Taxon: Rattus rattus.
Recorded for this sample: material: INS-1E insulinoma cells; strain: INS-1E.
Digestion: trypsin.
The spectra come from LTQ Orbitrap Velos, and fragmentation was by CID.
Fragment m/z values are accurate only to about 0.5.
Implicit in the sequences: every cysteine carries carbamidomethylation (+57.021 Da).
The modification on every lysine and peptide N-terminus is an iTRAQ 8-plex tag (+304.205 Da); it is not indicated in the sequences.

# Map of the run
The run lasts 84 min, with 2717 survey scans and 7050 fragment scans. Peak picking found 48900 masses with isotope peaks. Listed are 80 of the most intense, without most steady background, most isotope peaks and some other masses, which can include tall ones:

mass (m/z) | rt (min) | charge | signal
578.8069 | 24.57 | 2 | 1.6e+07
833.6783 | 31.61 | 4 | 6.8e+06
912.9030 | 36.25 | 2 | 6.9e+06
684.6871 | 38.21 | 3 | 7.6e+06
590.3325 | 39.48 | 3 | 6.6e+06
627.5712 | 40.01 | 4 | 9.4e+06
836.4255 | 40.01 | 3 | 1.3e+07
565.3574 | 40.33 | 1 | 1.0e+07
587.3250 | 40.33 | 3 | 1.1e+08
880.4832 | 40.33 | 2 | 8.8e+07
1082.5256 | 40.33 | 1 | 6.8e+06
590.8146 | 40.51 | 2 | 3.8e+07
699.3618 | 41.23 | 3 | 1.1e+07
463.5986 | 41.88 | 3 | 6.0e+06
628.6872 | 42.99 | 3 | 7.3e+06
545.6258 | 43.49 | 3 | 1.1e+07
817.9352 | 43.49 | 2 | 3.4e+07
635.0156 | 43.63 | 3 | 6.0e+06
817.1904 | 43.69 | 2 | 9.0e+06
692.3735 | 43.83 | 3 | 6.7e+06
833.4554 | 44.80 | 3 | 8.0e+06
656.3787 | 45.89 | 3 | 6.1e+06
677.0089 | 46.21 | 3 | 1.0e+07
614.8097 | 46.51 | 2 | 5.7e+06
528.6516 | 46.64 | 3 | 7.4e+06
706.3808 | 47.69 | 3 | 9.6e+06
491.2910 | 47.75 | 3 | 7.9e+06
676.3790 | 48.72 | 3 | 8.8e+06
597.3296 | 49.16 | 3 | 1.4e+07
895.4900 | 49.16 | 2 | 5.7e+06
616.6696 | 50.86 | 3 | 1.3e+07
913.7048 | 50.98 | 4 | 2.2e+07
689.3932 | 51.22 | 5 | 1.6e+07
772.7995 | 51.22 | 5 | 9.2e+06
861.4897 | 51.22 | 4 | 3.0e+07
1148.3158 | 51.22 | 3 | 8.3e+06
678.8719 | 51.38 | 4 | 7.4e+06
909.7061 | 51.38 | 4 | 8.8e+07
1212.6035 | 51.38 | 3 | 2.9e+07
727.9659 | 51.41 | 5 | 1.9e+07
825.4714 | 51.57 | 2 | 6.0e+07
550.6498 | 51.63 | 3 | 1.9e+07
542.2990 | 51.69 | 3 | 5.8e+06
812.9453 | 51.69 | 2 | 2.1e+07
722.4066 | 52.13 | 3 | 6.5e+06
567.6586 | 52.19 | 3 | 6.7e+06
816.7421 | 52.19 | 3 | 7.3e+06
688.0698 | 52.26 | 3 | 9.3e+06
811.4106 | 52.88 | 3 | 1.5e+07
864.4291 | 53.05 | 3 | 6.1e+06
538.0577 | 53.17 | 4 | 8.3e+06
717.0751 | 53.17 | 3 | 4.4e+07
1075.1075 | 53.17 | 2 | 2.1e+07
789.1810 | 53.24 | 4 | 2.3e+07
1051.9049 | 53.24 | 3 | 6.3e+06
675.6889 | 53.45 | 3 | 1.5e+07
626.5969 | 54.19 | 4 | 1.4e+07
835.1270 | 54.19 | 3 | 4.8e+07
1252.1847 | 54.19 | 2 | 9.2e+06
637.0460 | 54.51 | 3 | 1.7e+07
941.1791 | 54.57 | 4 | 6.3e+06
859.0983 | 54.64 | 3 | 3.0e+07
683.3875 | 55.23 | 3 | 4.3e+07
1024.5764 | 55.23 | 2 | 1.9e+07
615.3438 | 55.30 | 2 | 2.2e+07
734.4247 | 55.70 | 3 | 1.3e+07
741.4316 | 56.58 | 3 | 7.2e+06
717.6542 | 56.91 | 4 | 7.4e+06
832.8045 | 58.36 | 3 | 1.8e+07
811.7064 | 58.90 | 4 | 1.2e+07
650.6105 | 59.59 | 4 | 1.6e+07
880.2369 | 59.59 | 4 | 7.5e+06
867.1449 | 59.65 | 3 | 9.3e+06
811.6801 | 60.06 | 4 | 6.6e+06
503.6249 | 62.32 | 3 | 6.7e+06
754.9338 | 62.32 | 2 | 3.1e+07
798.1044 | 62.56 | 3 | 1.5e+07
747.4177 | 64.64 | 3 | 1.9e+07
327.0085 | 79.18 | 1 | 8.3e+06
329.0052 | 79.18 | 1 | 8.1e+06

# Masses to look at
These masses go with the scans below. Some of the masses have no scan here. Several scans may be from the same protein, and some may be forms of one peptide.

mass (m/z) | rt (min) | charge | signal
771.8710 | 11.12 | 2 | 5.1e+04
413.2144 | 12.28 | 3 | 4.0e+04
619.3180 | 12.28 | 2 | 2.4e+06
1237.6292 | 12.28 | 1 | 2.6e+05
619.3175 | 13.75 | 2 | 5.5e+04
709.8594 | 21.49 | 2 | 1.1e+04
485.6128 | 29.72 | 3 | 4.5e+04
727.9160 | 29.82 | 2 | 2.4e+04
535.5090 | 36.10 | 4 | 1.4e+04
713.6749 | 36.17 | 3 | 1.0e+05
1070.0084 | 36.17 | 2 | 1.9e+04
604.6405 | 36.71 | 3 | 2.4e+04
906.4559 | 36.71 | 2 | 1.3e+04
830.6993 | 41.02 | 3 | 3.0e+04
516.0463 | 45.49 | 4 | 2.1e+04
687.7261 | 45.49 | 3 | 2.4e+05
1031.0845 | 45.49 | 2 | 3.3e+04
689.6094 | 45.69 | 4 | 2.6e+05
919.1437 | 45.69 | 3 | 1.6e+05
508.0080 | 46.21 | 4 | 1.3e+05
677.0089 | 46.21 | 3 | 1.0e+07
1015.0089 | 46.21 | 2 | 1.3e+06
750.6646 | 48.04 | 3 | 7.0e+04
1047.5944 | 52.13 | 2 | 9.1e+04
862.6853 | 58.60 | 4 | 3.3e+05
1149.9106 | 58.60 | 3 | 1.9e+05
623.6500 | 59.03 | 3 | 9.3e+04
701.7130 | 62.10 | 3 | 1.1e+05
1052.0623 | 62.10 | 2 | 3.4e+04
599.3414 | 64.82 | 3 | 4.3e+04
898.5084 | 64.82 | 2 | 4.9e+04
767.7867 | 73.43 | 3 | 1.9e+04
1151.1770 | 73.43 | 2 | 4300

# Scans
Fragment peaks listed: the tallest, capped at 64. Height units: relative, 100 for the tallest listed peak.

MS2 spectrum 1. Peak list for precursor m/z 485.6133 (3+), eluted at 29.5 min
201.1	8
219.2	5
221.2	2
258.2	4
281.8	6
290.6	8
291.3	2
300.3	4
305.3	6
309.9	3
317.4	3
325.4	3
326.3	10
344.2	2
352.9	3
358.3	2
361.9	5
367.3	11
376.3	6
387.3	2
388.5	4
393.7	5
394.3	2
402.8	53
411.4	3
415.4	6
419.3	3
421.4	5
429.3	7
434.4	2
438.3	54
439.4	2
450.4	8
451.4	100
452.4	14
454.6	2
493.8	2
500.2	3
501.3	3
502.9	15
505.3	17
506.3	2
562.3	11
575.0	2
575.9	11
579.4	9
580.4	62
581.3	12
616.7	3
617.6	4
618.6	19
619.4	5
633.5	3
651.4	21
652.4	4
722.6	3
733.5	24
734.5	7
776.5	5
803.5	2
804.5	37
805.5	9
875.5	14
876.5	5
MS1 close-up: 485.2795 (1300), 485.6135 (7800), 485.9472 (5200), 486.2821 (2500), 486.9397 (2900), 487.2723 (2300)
Assignments:
mz,ion
451.4,y1 +K
580.4,y2 +E
651.4,y3 +A
326.3,y3^2
722.6,y4 +A
361.9,y4^2
419.3,y5^2 +D
376.3,b1 +A
505.3,b2 +E
618.6,b3 +L
733.5,b4 +D
367.3,b4^2
804.5,b5 +A
402.8,b5^2
875.5,b6 +A
438.3,b6^2
502.9,b7^2 +E
562.3,y2-18
633.5,y3-18
452.4,y1+i
506.3,b2+i
581.3,y2+i
619.4,b3+i
652.4,y3+i
734.5,b4+i
805.5,b5+i
876.5,b6+i
First choice: AELDAAEK
Certainty: very high, 99%
Protein: Aspartate-beta-hydroxylase (Asph, A0ABK0M848, Rattus norvegicus)

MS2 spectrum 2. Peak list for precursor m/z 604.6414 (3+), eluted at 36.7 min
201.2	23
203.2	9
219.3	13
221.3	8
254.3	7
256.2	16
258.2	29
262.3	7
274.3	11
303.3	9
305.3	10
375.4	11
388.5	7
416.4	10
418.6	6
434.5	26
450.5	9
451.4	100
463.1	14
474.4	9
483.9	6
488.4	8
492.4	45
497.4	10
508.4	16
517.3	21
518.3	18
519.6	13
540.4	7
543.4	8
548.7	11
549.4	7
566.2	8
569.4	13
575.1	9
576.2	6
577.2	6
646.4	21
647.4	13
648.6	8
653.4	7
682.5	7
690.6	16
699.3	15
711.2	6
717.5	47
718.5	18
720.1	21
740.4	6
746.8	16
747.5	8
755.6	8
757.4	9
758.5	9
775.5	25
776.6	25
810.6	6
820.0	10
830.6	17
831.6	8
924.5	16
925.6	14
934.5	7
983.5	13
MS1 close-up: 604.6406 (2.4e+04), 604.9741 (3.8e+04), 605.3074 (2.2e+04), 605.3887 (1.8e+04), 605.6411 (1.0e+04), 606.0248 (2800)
Assignments:
mz,ion
303.3,y2 +QR
416.4,y3 +L
517.3,y4 +T
646.4,y5 +E
775.5,y6 +E
388.5,y6^2
682.5,b3 +ETM[Oxidation]
924.5,b6 +QGG
463.1,b6^2
519.6,b7^2 +L
755.6,b11^2
757.4,y6-18
First choice: ETM[Oxidation]QGGLEETLQR
Certainty: very high, 99%
Protein: Biogenesis of lysosome-related organelles complex 1 subunit 5 (Bloc1s5, B2GV52, Rattus norvegicus)

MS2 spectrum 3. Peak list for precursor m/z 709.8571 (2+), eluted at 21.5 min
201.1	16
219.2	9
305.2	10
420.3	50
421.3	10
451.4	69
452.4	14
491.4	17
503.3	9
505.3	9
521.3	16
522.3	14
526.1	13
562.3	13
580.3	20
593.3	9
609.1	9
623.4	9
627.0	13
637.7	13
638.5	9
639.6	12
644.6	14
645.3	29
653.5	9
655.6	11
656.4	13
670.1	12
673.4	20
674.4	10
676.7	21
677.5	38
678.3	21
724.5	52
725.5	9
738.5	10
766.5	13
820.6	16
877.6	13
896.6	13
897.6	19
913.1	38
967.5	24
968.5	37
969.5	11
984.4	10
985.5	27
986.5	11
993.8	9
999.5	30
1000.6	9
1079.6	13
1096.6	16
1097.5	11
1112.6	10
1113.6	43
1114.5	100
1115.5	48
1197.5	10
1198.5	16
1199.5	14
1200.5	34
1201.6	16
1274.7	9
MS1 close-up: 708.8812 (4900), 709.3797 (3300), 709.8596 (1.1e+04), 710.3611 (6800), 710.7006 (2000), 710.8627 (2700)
Assignments: no assignments
First choice: no peptide assigned

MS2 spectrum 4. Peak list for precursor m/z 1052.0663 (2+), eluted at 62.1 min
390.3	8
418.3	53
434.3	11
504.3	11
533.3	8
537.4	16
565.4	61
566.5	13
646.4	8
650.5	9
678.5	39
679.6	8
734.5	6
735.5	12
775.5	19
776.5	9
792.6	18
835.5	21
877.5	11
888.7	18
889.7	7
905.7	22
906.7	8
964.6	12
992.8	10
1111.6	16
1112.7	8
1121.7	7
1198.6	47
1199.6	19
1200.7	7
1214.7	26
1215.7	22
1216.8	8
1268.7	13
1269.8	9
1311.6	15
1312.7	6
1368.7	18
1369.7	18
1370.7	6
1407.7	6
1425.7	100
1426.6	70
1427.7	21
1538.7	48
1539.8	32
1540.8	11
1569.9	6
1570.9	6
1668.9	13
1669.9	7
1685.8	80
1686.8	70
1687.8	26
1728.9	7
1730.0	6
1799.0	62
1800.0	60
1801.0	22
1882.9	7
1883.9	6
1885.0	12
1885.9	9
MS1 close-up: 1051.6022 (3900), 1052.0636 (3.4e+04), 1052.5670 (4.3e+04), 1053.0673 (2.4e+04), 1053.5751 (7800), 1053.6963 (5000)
Assignments:
mz,ion
504.3,y4
734.5,y6 +TE
835.5,y7 +T
964.6,y8 +E
1111.6,y9 +F
1198.6,y10 +S
1311.6,y11 +L
1368.7,y12 +G
1425.7,y13 +G
1538.7,y14 +I
1685.8,y15 +F
418.3,b1 +L
565.4,b2 +F
678.5,b3 +I
735.5,b4 +G
792.6,b5 +G
905.7,b6 +L
992.8,b7 +S
1268.7,b9 +FE
1369.7,b10 +T
1728.9,b13 +TEE
1407.7,y13-18
1668.9,y15-17
775.5,b5-17
1121.7,b8-18
390.3,a1
537.4,a2
650.5,a3
566.5,b2+i
679.6,b3+i
776.5,b5-17+i
906.7,b6+i
1112.7,y9+i
1199.6,y10+i
1269.8,b9+i
1312.7,y11+i
1370.7,b10+i
1426.6,y13+i
1539.8,y14+i
1669.9,y15-17+i
1686.8,y15+i
1730.0,b13+i
First choice: LFIGGLSFETTEESLR
Certainty: very high, 99%
Protein: Heterogeneous nuclear ribonucleoproteins A2/B1 (Hnrnpa2b1, A7VJC2, Rattus norvegicus)

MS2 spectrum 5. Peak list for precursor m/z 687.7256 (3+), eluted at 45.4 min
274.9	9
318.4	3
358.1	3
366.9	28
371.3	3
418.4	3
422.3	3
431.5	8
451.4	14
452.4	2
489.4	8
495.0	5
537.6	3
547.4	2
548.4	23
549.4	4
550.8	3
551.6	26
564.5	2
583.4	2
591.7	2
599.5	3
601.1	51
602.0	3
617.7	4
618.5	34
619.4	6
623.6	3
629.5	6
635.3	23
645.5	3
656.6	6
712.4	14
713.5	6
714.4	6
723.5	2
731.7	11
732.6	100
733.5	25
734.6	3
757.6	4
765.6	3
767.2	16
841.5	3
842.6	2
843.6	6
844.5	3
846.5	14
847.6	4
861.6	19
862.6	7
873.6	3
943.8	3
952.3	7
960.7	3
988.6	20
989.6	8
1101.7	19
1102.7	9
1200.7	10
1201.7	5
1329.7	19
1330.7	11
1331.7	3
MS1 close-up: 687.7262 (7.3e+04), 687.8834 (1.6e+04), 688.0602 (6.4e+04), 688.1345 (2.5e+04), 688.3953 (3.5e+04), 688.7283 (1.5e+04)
Assignments:
mz,ion
451.4,y1 +K
548.4,y2 +P
274.9,y2^2
635.3,y3 +S
318.4,y3^2
732.6,y4 +P
366.9,y4^2
861.6,y5 +E
960.7,y6 +V
537.6,y7^2 +L
645.5,y9^2 +TD
418.4,b1 +L
489.4,b2 +A
618.5,b3 +E
873.6,b6 +PGT
988.6,b7 +D
495.0,b7^2
1101.7,b8 +L
551.6,b8^2
1200.7,b9 +V
601.1,b9^2
1329.7,b10 +E
757.6,b12^2 +PS
843.6,y5-18
452.4,y1+i
549.4,y2+i
619.4,b3+i
733.5,y4+i
862.6,y5+i
989.6,b7+i
1102.7,b8+i
1201.7,b9+i
1330.7,b10+i
First choice: LAEPGTDLVEPSPK
Certainty: very high, 99%
Protein: PDZ domain-containing protein 8 (Pdzd8, D3ZXY2, Rattus norvegicus)

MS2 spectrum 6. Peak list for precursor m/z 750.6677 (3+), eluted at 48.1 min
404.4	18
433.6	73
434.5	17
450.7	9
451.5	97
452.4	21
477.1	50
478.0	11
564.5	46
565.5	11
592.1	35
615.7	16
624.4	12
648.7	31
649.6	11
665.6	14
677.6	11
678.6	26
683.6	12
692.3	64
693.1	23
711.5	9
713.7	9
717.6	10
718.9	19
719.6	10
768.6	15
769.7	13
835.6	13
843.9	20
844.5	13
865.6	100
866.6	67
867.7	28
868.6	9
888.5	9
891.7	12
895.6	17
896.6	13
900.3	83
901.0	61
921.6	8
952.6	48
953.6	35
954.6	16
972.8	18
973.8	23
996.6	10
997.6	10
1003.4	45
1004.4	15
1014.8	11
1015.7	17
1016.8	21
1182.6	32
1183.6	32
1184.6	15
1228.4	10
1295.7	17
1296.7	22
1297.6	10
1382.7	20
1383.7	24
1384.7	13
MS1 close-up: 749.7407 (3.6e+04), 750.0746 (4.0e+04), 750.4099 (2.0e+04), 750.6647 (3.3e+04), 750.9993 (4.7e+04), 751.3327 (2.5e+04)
Assignments:
mz,ion
451.5,y1 +K
865.6,b5
952.6,b6 +S
1182.6,b8 +DD
592.1,b8^2
900.3,b13^2
452.4,y1+i
866.6,b5+i
953.6,b6+i
First choice: QSSEESDDEDDEEK
Certainty: high, 90%
Protein: Angiogenic factor with G patch and FHA domains 1 (Aggf1, A6I4Y9, Rattus norvegicus)

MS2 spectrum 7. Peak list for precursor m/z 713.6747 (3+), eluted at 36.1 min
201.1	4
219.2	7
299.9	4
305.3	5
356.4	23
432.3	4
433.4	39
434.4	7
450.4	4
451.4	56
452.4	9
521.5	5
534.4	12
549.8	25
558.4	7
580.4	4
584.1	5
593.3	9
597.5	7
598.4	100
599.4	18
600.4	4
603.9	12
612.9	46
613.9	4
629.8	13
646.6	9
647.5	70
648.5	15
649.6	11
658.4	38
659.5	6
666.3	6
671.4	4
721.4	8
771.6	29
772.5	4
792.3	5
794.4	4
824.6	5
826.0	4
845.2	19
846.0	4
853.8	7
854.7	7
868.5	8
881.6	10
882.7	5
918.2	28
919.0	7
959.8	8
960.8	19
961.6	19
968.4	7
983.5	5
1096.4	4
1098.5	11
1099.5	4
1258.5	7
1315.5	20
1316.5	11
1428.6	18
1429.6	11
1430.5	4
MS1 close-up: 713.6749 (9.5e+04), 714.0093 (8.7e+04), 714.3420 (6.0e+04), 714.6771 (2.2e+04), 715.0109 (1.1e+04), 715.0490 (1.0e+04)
Assignments:
mz,ion
451.4,y1 +K
598.4,y2 +M[Oxidation]
299.9,y2^2
356.4,y3^2 +L
824.6,y4 +I
881.6,y5 +G
521.5,y6^2 +C
853.8,y11^2
433.4,b1 +Q
593.3,b2 +C
721.4,b3 +Q
868.5,b4 +M[Oxidation]
983.5,b5 +D
1098.5,b6 +D
549.8,b6^2
1258.5,b7 +C
629.8,b7^2
1315.5,b8 +G
658.4,b8^2
1428.6,b9 +I
771.6,b10^2 +L
580.4,y2-18
845.2,b11^2 or y11-18^2
452.4,y1+i
599.4,y2+i
882.7,y5+i
1099.5,b6+i
1316.5,b8+i
1429.6,b9+i
First choice: QCQM[Oxidation]DDCGILM[Oxidation]K
Certainty: very high, 99%
Protein: Kinetochore associated 1 (Kntc1, A0A8I6G9X6, Rattus norvegicus)

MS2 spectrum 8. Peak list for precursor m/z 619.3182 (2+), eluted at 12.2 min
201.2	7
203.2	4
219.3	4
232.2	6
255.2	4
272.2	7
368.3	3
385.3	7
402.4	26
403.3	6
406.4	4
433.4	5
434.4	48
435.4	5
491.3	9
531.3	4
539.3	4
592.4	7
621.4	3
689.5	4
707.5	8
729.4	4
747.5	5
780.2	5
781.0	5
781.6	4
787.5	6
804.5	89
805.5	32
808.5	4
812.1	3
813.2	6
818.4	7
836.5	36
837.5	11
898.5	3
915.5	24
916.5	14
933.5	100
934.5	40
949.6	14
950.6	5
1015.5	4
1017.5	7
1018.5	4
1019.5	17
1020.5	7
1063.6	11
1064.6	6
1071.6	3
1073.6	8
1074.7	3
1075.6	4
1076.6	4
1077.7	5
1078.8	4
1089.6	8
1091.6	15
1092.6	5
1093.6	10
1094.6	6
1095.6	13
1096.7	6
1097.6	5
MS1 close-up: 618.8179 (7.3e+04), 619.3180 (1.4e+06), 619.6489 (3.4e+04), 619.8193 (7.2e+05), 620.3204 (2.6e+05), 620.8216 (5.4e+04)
Assignments:
mz,ion
402.4,y3 +INR
531.3,y4 +E
747.5,y6 +ES
804.5,y7 +G
434.4,b1 +E
491.3,b2 +G
707.5,b4 +ES
836.5,b5 +E
949.6,b6 +I
1063.6,b7 +N
272.2,y2-17
385.3,y3-17
729.4,y6-18
787.5,y7-17
689.5,b4-18
818.4,b5-18
406.4,a1
592.4,a3
808.5,a5
403.3,y3+i
435.4,b1+i
805.5,y7+i
837.5,b5+i
950.6,b6+i
1064.6,b7+i
First choice: EGESEINR
Certainty: very high, 98%
Protein: Cytoskeleton-associated protein 4 (Ckap4, D3ZH41, Rattus norvegicus)

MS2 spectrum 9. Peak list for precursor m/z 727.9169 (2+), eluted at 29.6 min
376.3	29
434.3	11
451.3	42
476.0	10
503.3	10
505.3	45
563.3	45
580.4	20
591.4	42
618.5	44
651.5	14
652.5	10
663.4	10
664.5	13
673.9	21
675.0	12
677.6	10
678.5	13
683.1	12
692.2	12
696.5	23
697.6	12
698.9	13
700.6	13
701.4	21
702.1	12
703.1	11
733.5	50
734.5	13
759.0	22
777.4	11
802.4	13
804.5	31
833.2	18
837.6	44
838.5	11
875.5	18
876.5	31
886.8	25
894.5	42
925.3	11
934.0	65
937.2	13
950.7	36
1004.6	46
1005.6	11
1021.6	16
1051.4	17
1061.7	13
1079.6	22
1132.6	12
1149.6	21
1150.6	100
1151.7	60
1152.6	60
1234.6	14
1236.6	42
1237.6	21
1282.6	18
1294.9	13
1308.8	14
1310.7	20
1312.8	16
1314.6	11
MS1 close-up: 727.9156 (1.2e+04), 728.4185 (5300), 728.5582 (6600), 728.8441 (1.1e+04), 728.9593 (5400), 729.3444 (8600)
Same neutral mass as scan 1, in a different charge state and at about the same time. Shared peaks include that scan's b2, b3, b4, b5, b6, y1, y2 and y3.
Assignments:
mz,ion
451.3,y1 +K
580.4,y2 +E
651.5,y3 +A
837.6,y5 +DA
950.7,y6 +L
476.0,y6^2
1079.6,y7 +E
376.3,b1 +A
505.3,b2 +E
618.5,b3 +L
733.5,b4 +D
804.5,b5 +A
875.5,b6 +A
1004.6,b7 +E
434.3,y1-17
734.5,b4+i
838.5,y5+i
1005.6,b7+i
First choice: AELDAAEK
Certainty: very high, 99%
Protein: Aspartate-beta-hydroxylase (Asph, A0ABK0M848, Rattus norvegicus)

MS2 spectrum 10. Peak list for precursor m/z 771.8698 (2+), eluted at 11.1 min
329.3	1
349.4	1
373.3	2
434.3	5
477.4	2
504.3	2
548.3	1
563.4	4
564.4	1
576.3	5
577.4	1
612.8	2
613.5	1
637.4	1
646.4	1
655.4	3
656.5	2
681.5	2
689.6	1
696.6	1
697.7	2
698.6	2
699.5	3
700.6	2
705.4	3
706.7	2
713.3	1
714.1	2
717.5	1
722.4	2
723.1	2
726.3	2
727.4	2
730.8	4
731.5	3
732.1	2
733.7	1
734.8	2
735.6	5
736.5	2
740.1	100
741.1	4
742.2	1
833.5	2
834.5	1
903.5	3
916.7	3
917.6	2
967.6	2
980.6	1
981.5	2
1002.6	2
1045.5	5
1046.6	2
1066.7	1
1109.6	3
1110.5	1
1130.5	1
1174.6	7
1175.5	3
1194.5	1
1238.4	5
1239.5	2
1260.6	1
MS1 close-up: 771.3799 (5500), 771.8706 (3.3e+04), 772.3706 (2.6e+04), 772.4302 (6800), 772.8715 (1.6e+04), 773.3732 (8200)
Assignments:
mz,ion
576.3,y5
705.4,y6 +E
1109.6,y9 +EM[Oxidation]Q
434.3,b1 +Q[Deamidated]
563.4,b2 +E
564.4,b2+i
577.4,y5+i
1110.5,y9+i
First choice: Q[Deamidated]EM[Oxidation]QEVQSSR
Certainty: high, 85%
Alternatives: something unlisted (very low, 15%)
Protein: Heterogeneous nuclear ribonucleoproteins A2/B1 (Hnrnpa2b1, A7VJC2, Rattus norvegicus)

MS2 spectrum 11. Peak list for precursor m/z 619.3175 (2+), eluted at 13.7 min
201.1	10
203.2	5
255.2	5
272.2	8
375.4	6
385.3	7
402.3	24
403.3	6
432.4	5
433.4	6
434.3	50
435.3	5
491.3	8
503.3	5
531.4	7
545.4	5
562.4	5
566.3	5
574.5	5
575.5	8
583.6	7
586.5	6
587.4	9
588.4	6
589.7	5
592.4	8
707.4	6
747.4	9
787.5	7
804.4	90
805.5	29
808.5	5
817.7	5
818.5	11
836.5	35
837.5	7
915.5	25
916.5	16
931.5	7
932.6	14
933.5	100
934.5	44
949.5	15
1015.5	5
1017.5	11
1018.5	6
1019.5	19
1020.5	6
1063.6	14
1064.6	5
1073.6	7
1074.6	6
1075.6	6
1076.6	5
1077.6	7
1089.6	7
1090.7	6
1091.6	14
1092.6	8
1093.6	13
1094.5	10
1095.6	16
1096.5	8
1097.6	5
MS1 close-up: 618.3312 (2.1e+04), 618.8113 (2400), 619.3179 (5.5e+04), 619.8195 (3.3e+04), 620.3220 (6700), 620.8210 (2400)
Same precursor as scan 8, but 2 min later. Recurring here: scan 8's b4, b5, b6, b7, y3, y4, y6 and y7.
Assignments:
mz,ion
402.3,y3 +INR
531.4,y4 +E
747.4,y6 +ES
804.4,y7 +G
434.3,b1 +E
491.3,b2 +G
707.4,b4 +ES
836.5,b5 +E
949.5,b6 +I
1063.6,b7 +N
272.2,y2-17
385.3,y3-17
787.5,y7-17
818.5,b5-18
931.5,b6-18
592.4,a3
808.5,a5
403.3,y3+i
435.3,b1+i
805.5,y7+i
837.5,b5+i
1064.6,b7+i
First choice: EGESEINR
Certainty: very high, 99%
Protein: Cytoskeleton-associated protein 4 (Ckap4, D3ZH41, Rattus norvegicus)

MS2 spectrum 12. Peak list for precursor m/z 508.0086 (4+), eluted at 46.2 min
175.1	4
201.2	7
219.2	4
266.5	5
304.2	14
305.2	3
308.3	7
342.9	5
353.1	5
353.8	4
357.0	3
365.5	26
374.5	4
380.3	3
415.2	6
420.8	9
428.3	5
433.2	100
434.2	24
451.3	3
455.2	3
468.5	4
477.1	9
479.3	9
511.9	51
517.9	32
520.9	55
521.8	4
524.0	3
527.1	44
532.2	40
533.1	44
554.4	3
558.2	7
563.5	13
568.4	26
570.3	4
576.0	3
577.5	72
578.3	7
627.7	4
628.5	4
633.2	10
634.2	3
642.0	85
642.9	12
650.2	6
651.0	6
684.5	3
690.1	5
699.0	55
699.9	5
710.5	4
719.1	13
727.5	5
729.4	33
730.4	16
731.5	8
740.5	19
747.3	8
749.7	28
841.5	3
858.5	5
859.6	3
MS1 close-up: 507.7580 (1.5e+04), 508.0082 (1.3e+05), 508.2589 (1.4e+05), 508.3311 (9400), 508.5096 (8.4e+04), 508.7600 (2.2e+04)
Assignments:
mz,ion
175.1,y1 +R
304.2,y2 +E
433.2,y3 +E
532.2,y4 +V
747.3,y6 +NT
520.9,b6^2
577.5,b7^2 +L
642.0,b8^2 +E
699.0,b9^2 +N
749.7,b10^2 +T
415.2,y3-18
568.4,b7-18^2
740.5,b10-18^2
First choice: ERDFTSLENTVEER
Certainty: very high, 99%
Protein: Cytoskeleton-associated protein 4 (Ckap4, D3ZH41, Rattus norvegicus)

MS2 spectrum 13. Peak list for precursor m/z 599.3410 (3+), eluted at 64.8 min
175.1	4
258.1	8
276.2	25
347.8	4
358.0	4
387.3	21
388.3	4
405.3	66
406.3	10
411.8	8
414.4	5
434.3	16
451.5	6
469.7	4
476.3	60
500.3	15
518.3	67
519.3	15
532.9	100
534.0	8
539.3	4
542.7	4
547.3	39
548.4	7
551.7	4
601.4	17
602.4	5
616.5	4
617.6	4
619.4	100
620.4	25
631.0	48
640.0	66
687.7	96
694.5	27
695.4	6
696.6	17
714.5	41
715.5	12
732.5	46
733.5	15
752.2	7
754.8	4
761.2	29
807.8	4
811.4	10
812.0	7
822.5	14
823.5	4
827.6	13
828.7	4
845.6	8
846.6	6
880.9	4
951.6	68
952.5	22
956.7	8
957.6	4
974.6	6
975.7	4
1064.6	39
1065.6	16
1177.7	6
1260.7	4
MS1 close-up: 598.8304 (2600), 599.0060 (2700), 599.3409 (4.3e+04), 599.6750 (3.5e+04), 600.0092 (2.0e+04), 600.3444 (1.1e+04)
Assignments:
mz,ion
175.1,y1 +R
276.2,y2 +T
405.3,y3 +E
518.3,y4 +L
619.4,y5 +T
732.5,y6 +L
845.6,y7 +L
974.6,y8 +E
551.7,y9^2 +Q
434.3,b1 +E
547.3,b2 +L
694.5,b3 +F
822.5,b4 +Q
411.8,b4^2
951.6,b5 +E
476.3,b5^2
1064.6,b6 +L
532.9,b6^2
1177.7,b7 +L
640.0,b8^2 +T
696.6,b9^2 +L
761.2,b10^2 +E
811.4,b11^2 +T
258.1,y2-18
387.3,y3-18
500.3,y4-18
601.4,y5-18
827.6,y7-18
414.4,y7-18^2
616.5,y10-18^2
1260.7,b8-18
631.0,b8-18^2
687.7,b9-18^2
548.4,b2+i
620.4,y5+i
695.4,b3+i
733.5,y6+i
823.5,b4+i
828.7,y7-18+i
952.5,b5+i
975.7,y8+i
1065.6,b6+i
First choice: ELFQELLTLETR
Certainty: very high, 99%
Protein: DIRAS family GTPase 1 (Diras1, D4A304, Rattus norvegicus)

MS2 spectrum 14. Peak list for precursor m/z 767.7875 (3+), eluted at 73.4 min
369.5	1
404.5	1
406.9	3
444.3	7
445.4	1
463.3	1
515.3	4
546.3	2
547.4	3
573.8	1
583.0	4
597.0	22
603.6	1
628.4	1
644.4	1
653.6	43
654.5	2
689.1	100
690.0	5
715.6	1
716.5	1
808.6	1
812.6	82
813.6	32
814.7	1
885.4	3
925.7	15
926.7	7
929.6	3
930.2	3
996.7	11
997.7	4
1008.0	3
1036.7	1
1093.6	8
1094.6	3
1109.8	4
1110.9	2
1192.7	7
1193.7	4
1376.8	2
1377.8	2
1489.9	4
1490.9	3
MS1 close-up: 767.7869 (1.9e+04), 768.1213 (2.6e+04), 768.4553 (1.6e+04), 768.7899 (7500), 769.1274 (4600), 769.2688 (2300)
Assignments:
mz,ion
444.3,y4
515.3,y5 +A
628.4,y6 +I
812.6,y8 +PS
406.9,y8^2
925.7,y9 +L
996.7,y10 +A
1109.8,y11 +L
1093.6,b8
1192.7,b9 +V
597.0,b9^2
653.6,b10^2 +L
1376.8,b11 +A
689.1,b11^2
1489.9,b12 +L
929.6,b16^2
445.4,y4+i
813.6,y8+i
926.7,y9+i
997.7,y10+i
1094.6,b8+i
1110.9,y11+i
1193.7,b9+i
1490.9,b12+i
First choice: VAAFDLDGVLALPSIAGVLR
Certainty: very high, 99%
Protein: Bifunctional epoxide hydrolase 2 (Ephx2, P80299, Rattus norvegicus)

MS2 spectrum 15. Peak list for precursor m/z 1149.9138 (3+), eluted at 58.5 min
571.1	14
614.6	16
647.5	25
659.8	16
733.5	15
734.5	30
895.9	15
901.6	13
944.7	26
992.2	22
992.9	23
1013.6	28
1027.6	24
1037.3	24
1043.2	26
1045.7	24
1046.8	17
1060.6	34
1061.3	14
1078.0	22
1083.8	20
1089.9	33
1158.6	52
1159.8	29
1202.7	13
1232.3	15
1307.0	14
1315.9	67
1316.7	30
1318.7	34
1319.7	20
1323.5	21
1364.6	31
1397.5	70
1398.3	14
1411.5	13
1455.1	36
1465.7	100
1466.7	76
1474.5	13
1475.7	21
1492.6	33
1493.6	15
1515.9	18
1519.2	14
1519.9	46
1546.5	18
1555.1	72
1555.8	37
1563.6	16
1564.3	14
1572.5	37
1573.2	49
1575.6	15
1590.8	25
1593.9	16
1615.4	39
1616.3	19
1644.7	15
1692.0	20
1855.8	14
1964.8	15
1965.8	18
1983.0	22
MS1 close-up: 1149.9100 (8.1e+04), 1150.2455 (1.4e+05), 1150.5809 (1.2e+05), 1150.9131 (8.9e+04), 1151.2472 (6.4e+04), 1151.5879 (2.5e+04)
Assignments:
mz,ion
1364.6,y9
1492.6,y11 +GA
1593.9,y12 +T
1983.0,y15 +PEY
992.2,y15^2
1515.9,y24^2
647.5,b3 +ITQ
734.5,b4 +S
1045.7,b7 +PLT
1158.6,b8 +I
1318.7,b9 +C
659.8,b9^2
1465.7,b10 +F
733.5,b10^2
1315.9,b18^2
1397.5,b19^2 +Y
1455.1,b20^2 +D
1519.2,b21^2 +E
1555.1,b22^2 +A
1590.8,b23^2 +A
1475.7,y11-17
1027.6,b7-18
1046.8,b7+i
1159.8,b8+i
1319.7,b9+i
1466.7,b10+i
1493.6,y11+i
First choice: ITQSPLTICFPEYTGANKYDEAASY
Certainty: very high, 99%
Protein: Guanine nucleotide-binding protein G(i) subunit alpha-2 (Gnai2, P04897, Rattus norvegicus)

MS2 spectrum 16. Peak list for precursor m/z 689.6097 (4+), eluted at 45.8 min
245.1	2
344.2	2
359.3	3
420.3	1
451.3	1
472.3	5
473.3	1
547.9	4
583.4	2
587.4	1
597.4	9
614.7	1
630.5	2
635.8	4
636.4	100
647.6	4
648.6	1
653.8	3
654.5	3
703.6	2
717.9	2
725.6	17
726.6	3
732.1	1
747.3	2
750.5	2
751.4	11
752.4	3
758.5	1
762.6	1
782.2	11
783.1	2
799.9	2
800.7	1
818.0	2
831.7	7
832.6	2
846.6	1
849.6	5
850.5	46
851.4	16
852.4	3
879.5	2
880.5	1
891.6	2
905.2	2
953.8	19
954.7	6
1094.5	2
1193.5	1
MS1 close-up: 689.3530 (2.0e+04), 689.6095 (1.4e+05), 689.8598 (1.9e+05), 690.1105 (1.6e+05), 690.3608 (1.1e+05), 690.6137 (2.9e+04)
Assignments:
mz,ion
359.3,y3 +PSR
472.3,y4 +L
747.3,y6 +CD
647.6,y8^2 +NK
725.6,y10^2 +VG
782.2,y11^2 +L
831.7,y12^2 +V
905.2,y13^2 +M[Oxidation]
953.8,y14^2 +P
420.3,b1 +D
636.4,b3 +SE
751.4,b4 +D
850.5,b5 +V
597.4,b8^2 +PM[Oxidation]V
653.8,b9^2 +L
703.6,b10^2 +V
245.1,y2-17
473.3,y4+i
752.4,b4+i
851.4,b5+i
First choice: DSEDVPM[Oxidation]VLVGNKCDLPSR
Certainty: very high, 99%
Protein: Isoform 2B of GTPase KRas (Kras, P08644-2, Rattus norvegicus) (or a close relative)

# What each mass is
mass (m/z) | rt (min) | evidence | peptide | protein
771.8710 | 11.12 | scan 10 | Q[Deamidated]EM[Oxidation]QEVQSSR | Hnrnpa2b1
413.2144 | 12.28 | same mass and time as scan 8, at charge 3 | EGESEINR | Ckap4
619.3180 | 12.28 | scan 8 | EGESEINR | Ckap4
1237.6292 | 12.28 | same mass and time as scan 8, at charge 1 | EGESEINR | Ckap4
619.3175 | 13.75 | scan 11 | EGESEINR | Ckap4
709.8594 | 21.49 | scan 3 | no label | -
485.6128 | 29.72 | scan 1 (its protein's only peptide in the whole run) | AELDAAEK | Asph (rests on one peptide)
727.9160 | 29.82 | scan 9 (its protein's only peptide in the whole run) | AELDAAEK | Asph (rests on one peptide)
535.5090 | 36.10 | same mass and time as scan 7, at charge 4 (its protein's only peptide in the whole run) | QCQM[Oxidation]DDCGILM[Oxidation]K | Kntc1 (rests on one peptide)
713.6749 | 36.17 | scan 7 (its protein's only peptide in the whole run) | QCQM[Oxidation]DDCGILM[Oxidation]K | Kntc1 (rests on one peptide)
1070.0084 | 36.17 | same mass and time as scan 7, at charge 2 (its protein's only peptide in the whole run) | QCQM[Oxidation]DDCGILM[Oxidation]K | Kntc1 (rests on one peptide)
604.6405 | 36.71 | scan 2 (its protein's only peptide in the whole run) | ETM[Oxidation]QGGLEETLQR | Bloc1s5 (rests on one peptide)
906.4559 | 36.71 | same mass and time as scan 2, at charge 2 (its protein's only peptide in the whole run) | ETM[Oxidation]QGGLEETLQR | Bloc1s5 (rests on one peptide)
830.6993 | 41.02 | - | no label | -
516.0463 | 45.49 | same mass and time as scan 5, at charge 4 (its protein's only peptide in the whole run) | LAEPGTDLVEPSPK | Pdzd8 (rests on one peptide)
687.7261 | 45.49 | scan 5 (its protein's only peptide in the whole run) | LAEPGTDLVEPSPK | Pdzd8 (rests on one peptide)
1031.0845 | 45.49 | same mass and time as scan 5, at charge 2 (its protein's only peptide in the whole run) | LAEPGTDLVEPSPK | Pdzd8 (rests on one peptide)
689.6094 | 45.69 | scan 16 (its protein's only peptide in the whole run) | DSEDVPM[Oxidation]VLVGNKCDLPSR | Kras (or a close relative) (rests on one peptide)
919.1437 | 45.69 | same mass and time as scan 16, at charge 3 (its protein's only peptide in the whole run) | DSEDVPM[Oxidation]VLVGNKCDLPSR | Kras (or a close relative) (rests on one peptide)
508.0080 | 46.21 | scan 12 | ERDFTSLENTVEER | Ckap4
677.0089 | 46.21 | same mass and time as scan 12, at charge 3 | ERDFTSLENTVEER | Ckap4
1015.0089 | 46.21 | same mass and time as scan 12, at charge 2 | ERDFTSLENTVEER | Ckap4
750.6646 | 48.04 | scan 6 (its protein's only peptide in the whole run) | QSSEESDDEDDEEK | Aggf1 (rests on one peptide)
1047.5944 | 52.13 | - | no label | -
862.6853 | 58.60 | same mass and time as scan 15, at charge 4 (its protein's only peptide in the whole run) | ITQSPLTICFPEYTGANKYDEAASY | Gnai2 (rests on one peptide)
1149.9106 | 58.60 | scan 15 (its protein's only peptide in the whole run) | ITQSPLTICFPEYTGANKYDEAASY | Gnai2 (rests on one peptide)
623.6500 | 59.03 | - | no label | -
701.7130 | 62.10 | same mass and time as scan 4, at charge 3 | LFIGGLSFETTEESLR | Hnrnpa2b1
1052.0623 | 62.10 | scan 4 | LFIGGLSFETTEESLR | Hnrnpa2b1
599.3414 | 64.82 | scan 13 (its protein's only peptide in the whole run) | ELFQELLTLETR | Diras1 (rests on one peptide)
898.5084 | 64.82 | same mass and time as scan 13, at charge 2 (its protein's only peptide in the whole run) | ELFQELLTLETR | Diras1 (rests on one peptide)
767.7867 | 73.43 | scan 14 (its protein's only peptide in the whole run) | VAAFDLDGVLALPSIAGVLR | Ephx2 (rests on one peptide)
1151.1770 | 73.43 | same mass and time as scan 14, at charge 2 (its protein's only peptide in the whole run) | VAAFDLDGVLALPSIAGVLR | Ephx2 (rests on one peptide)

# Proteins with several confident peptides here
- Scans 4 and 10: 2 peptides of Heterogeneous nuclear ribonucleoproteins A2/B1 (Hnrnpa2b1, A7VJC2, Rattus norvegicus). These scans cover residues 23-38 and 191-200 of its 353 residues.
- Scans 8, 11 and 12: 2 peptides of Cytoskeleton-associated protein 4 (Ckap4, D3ZH41, Rattus norvegicus). These scans cover residues 171-178 and 206-219 of its 575 residues.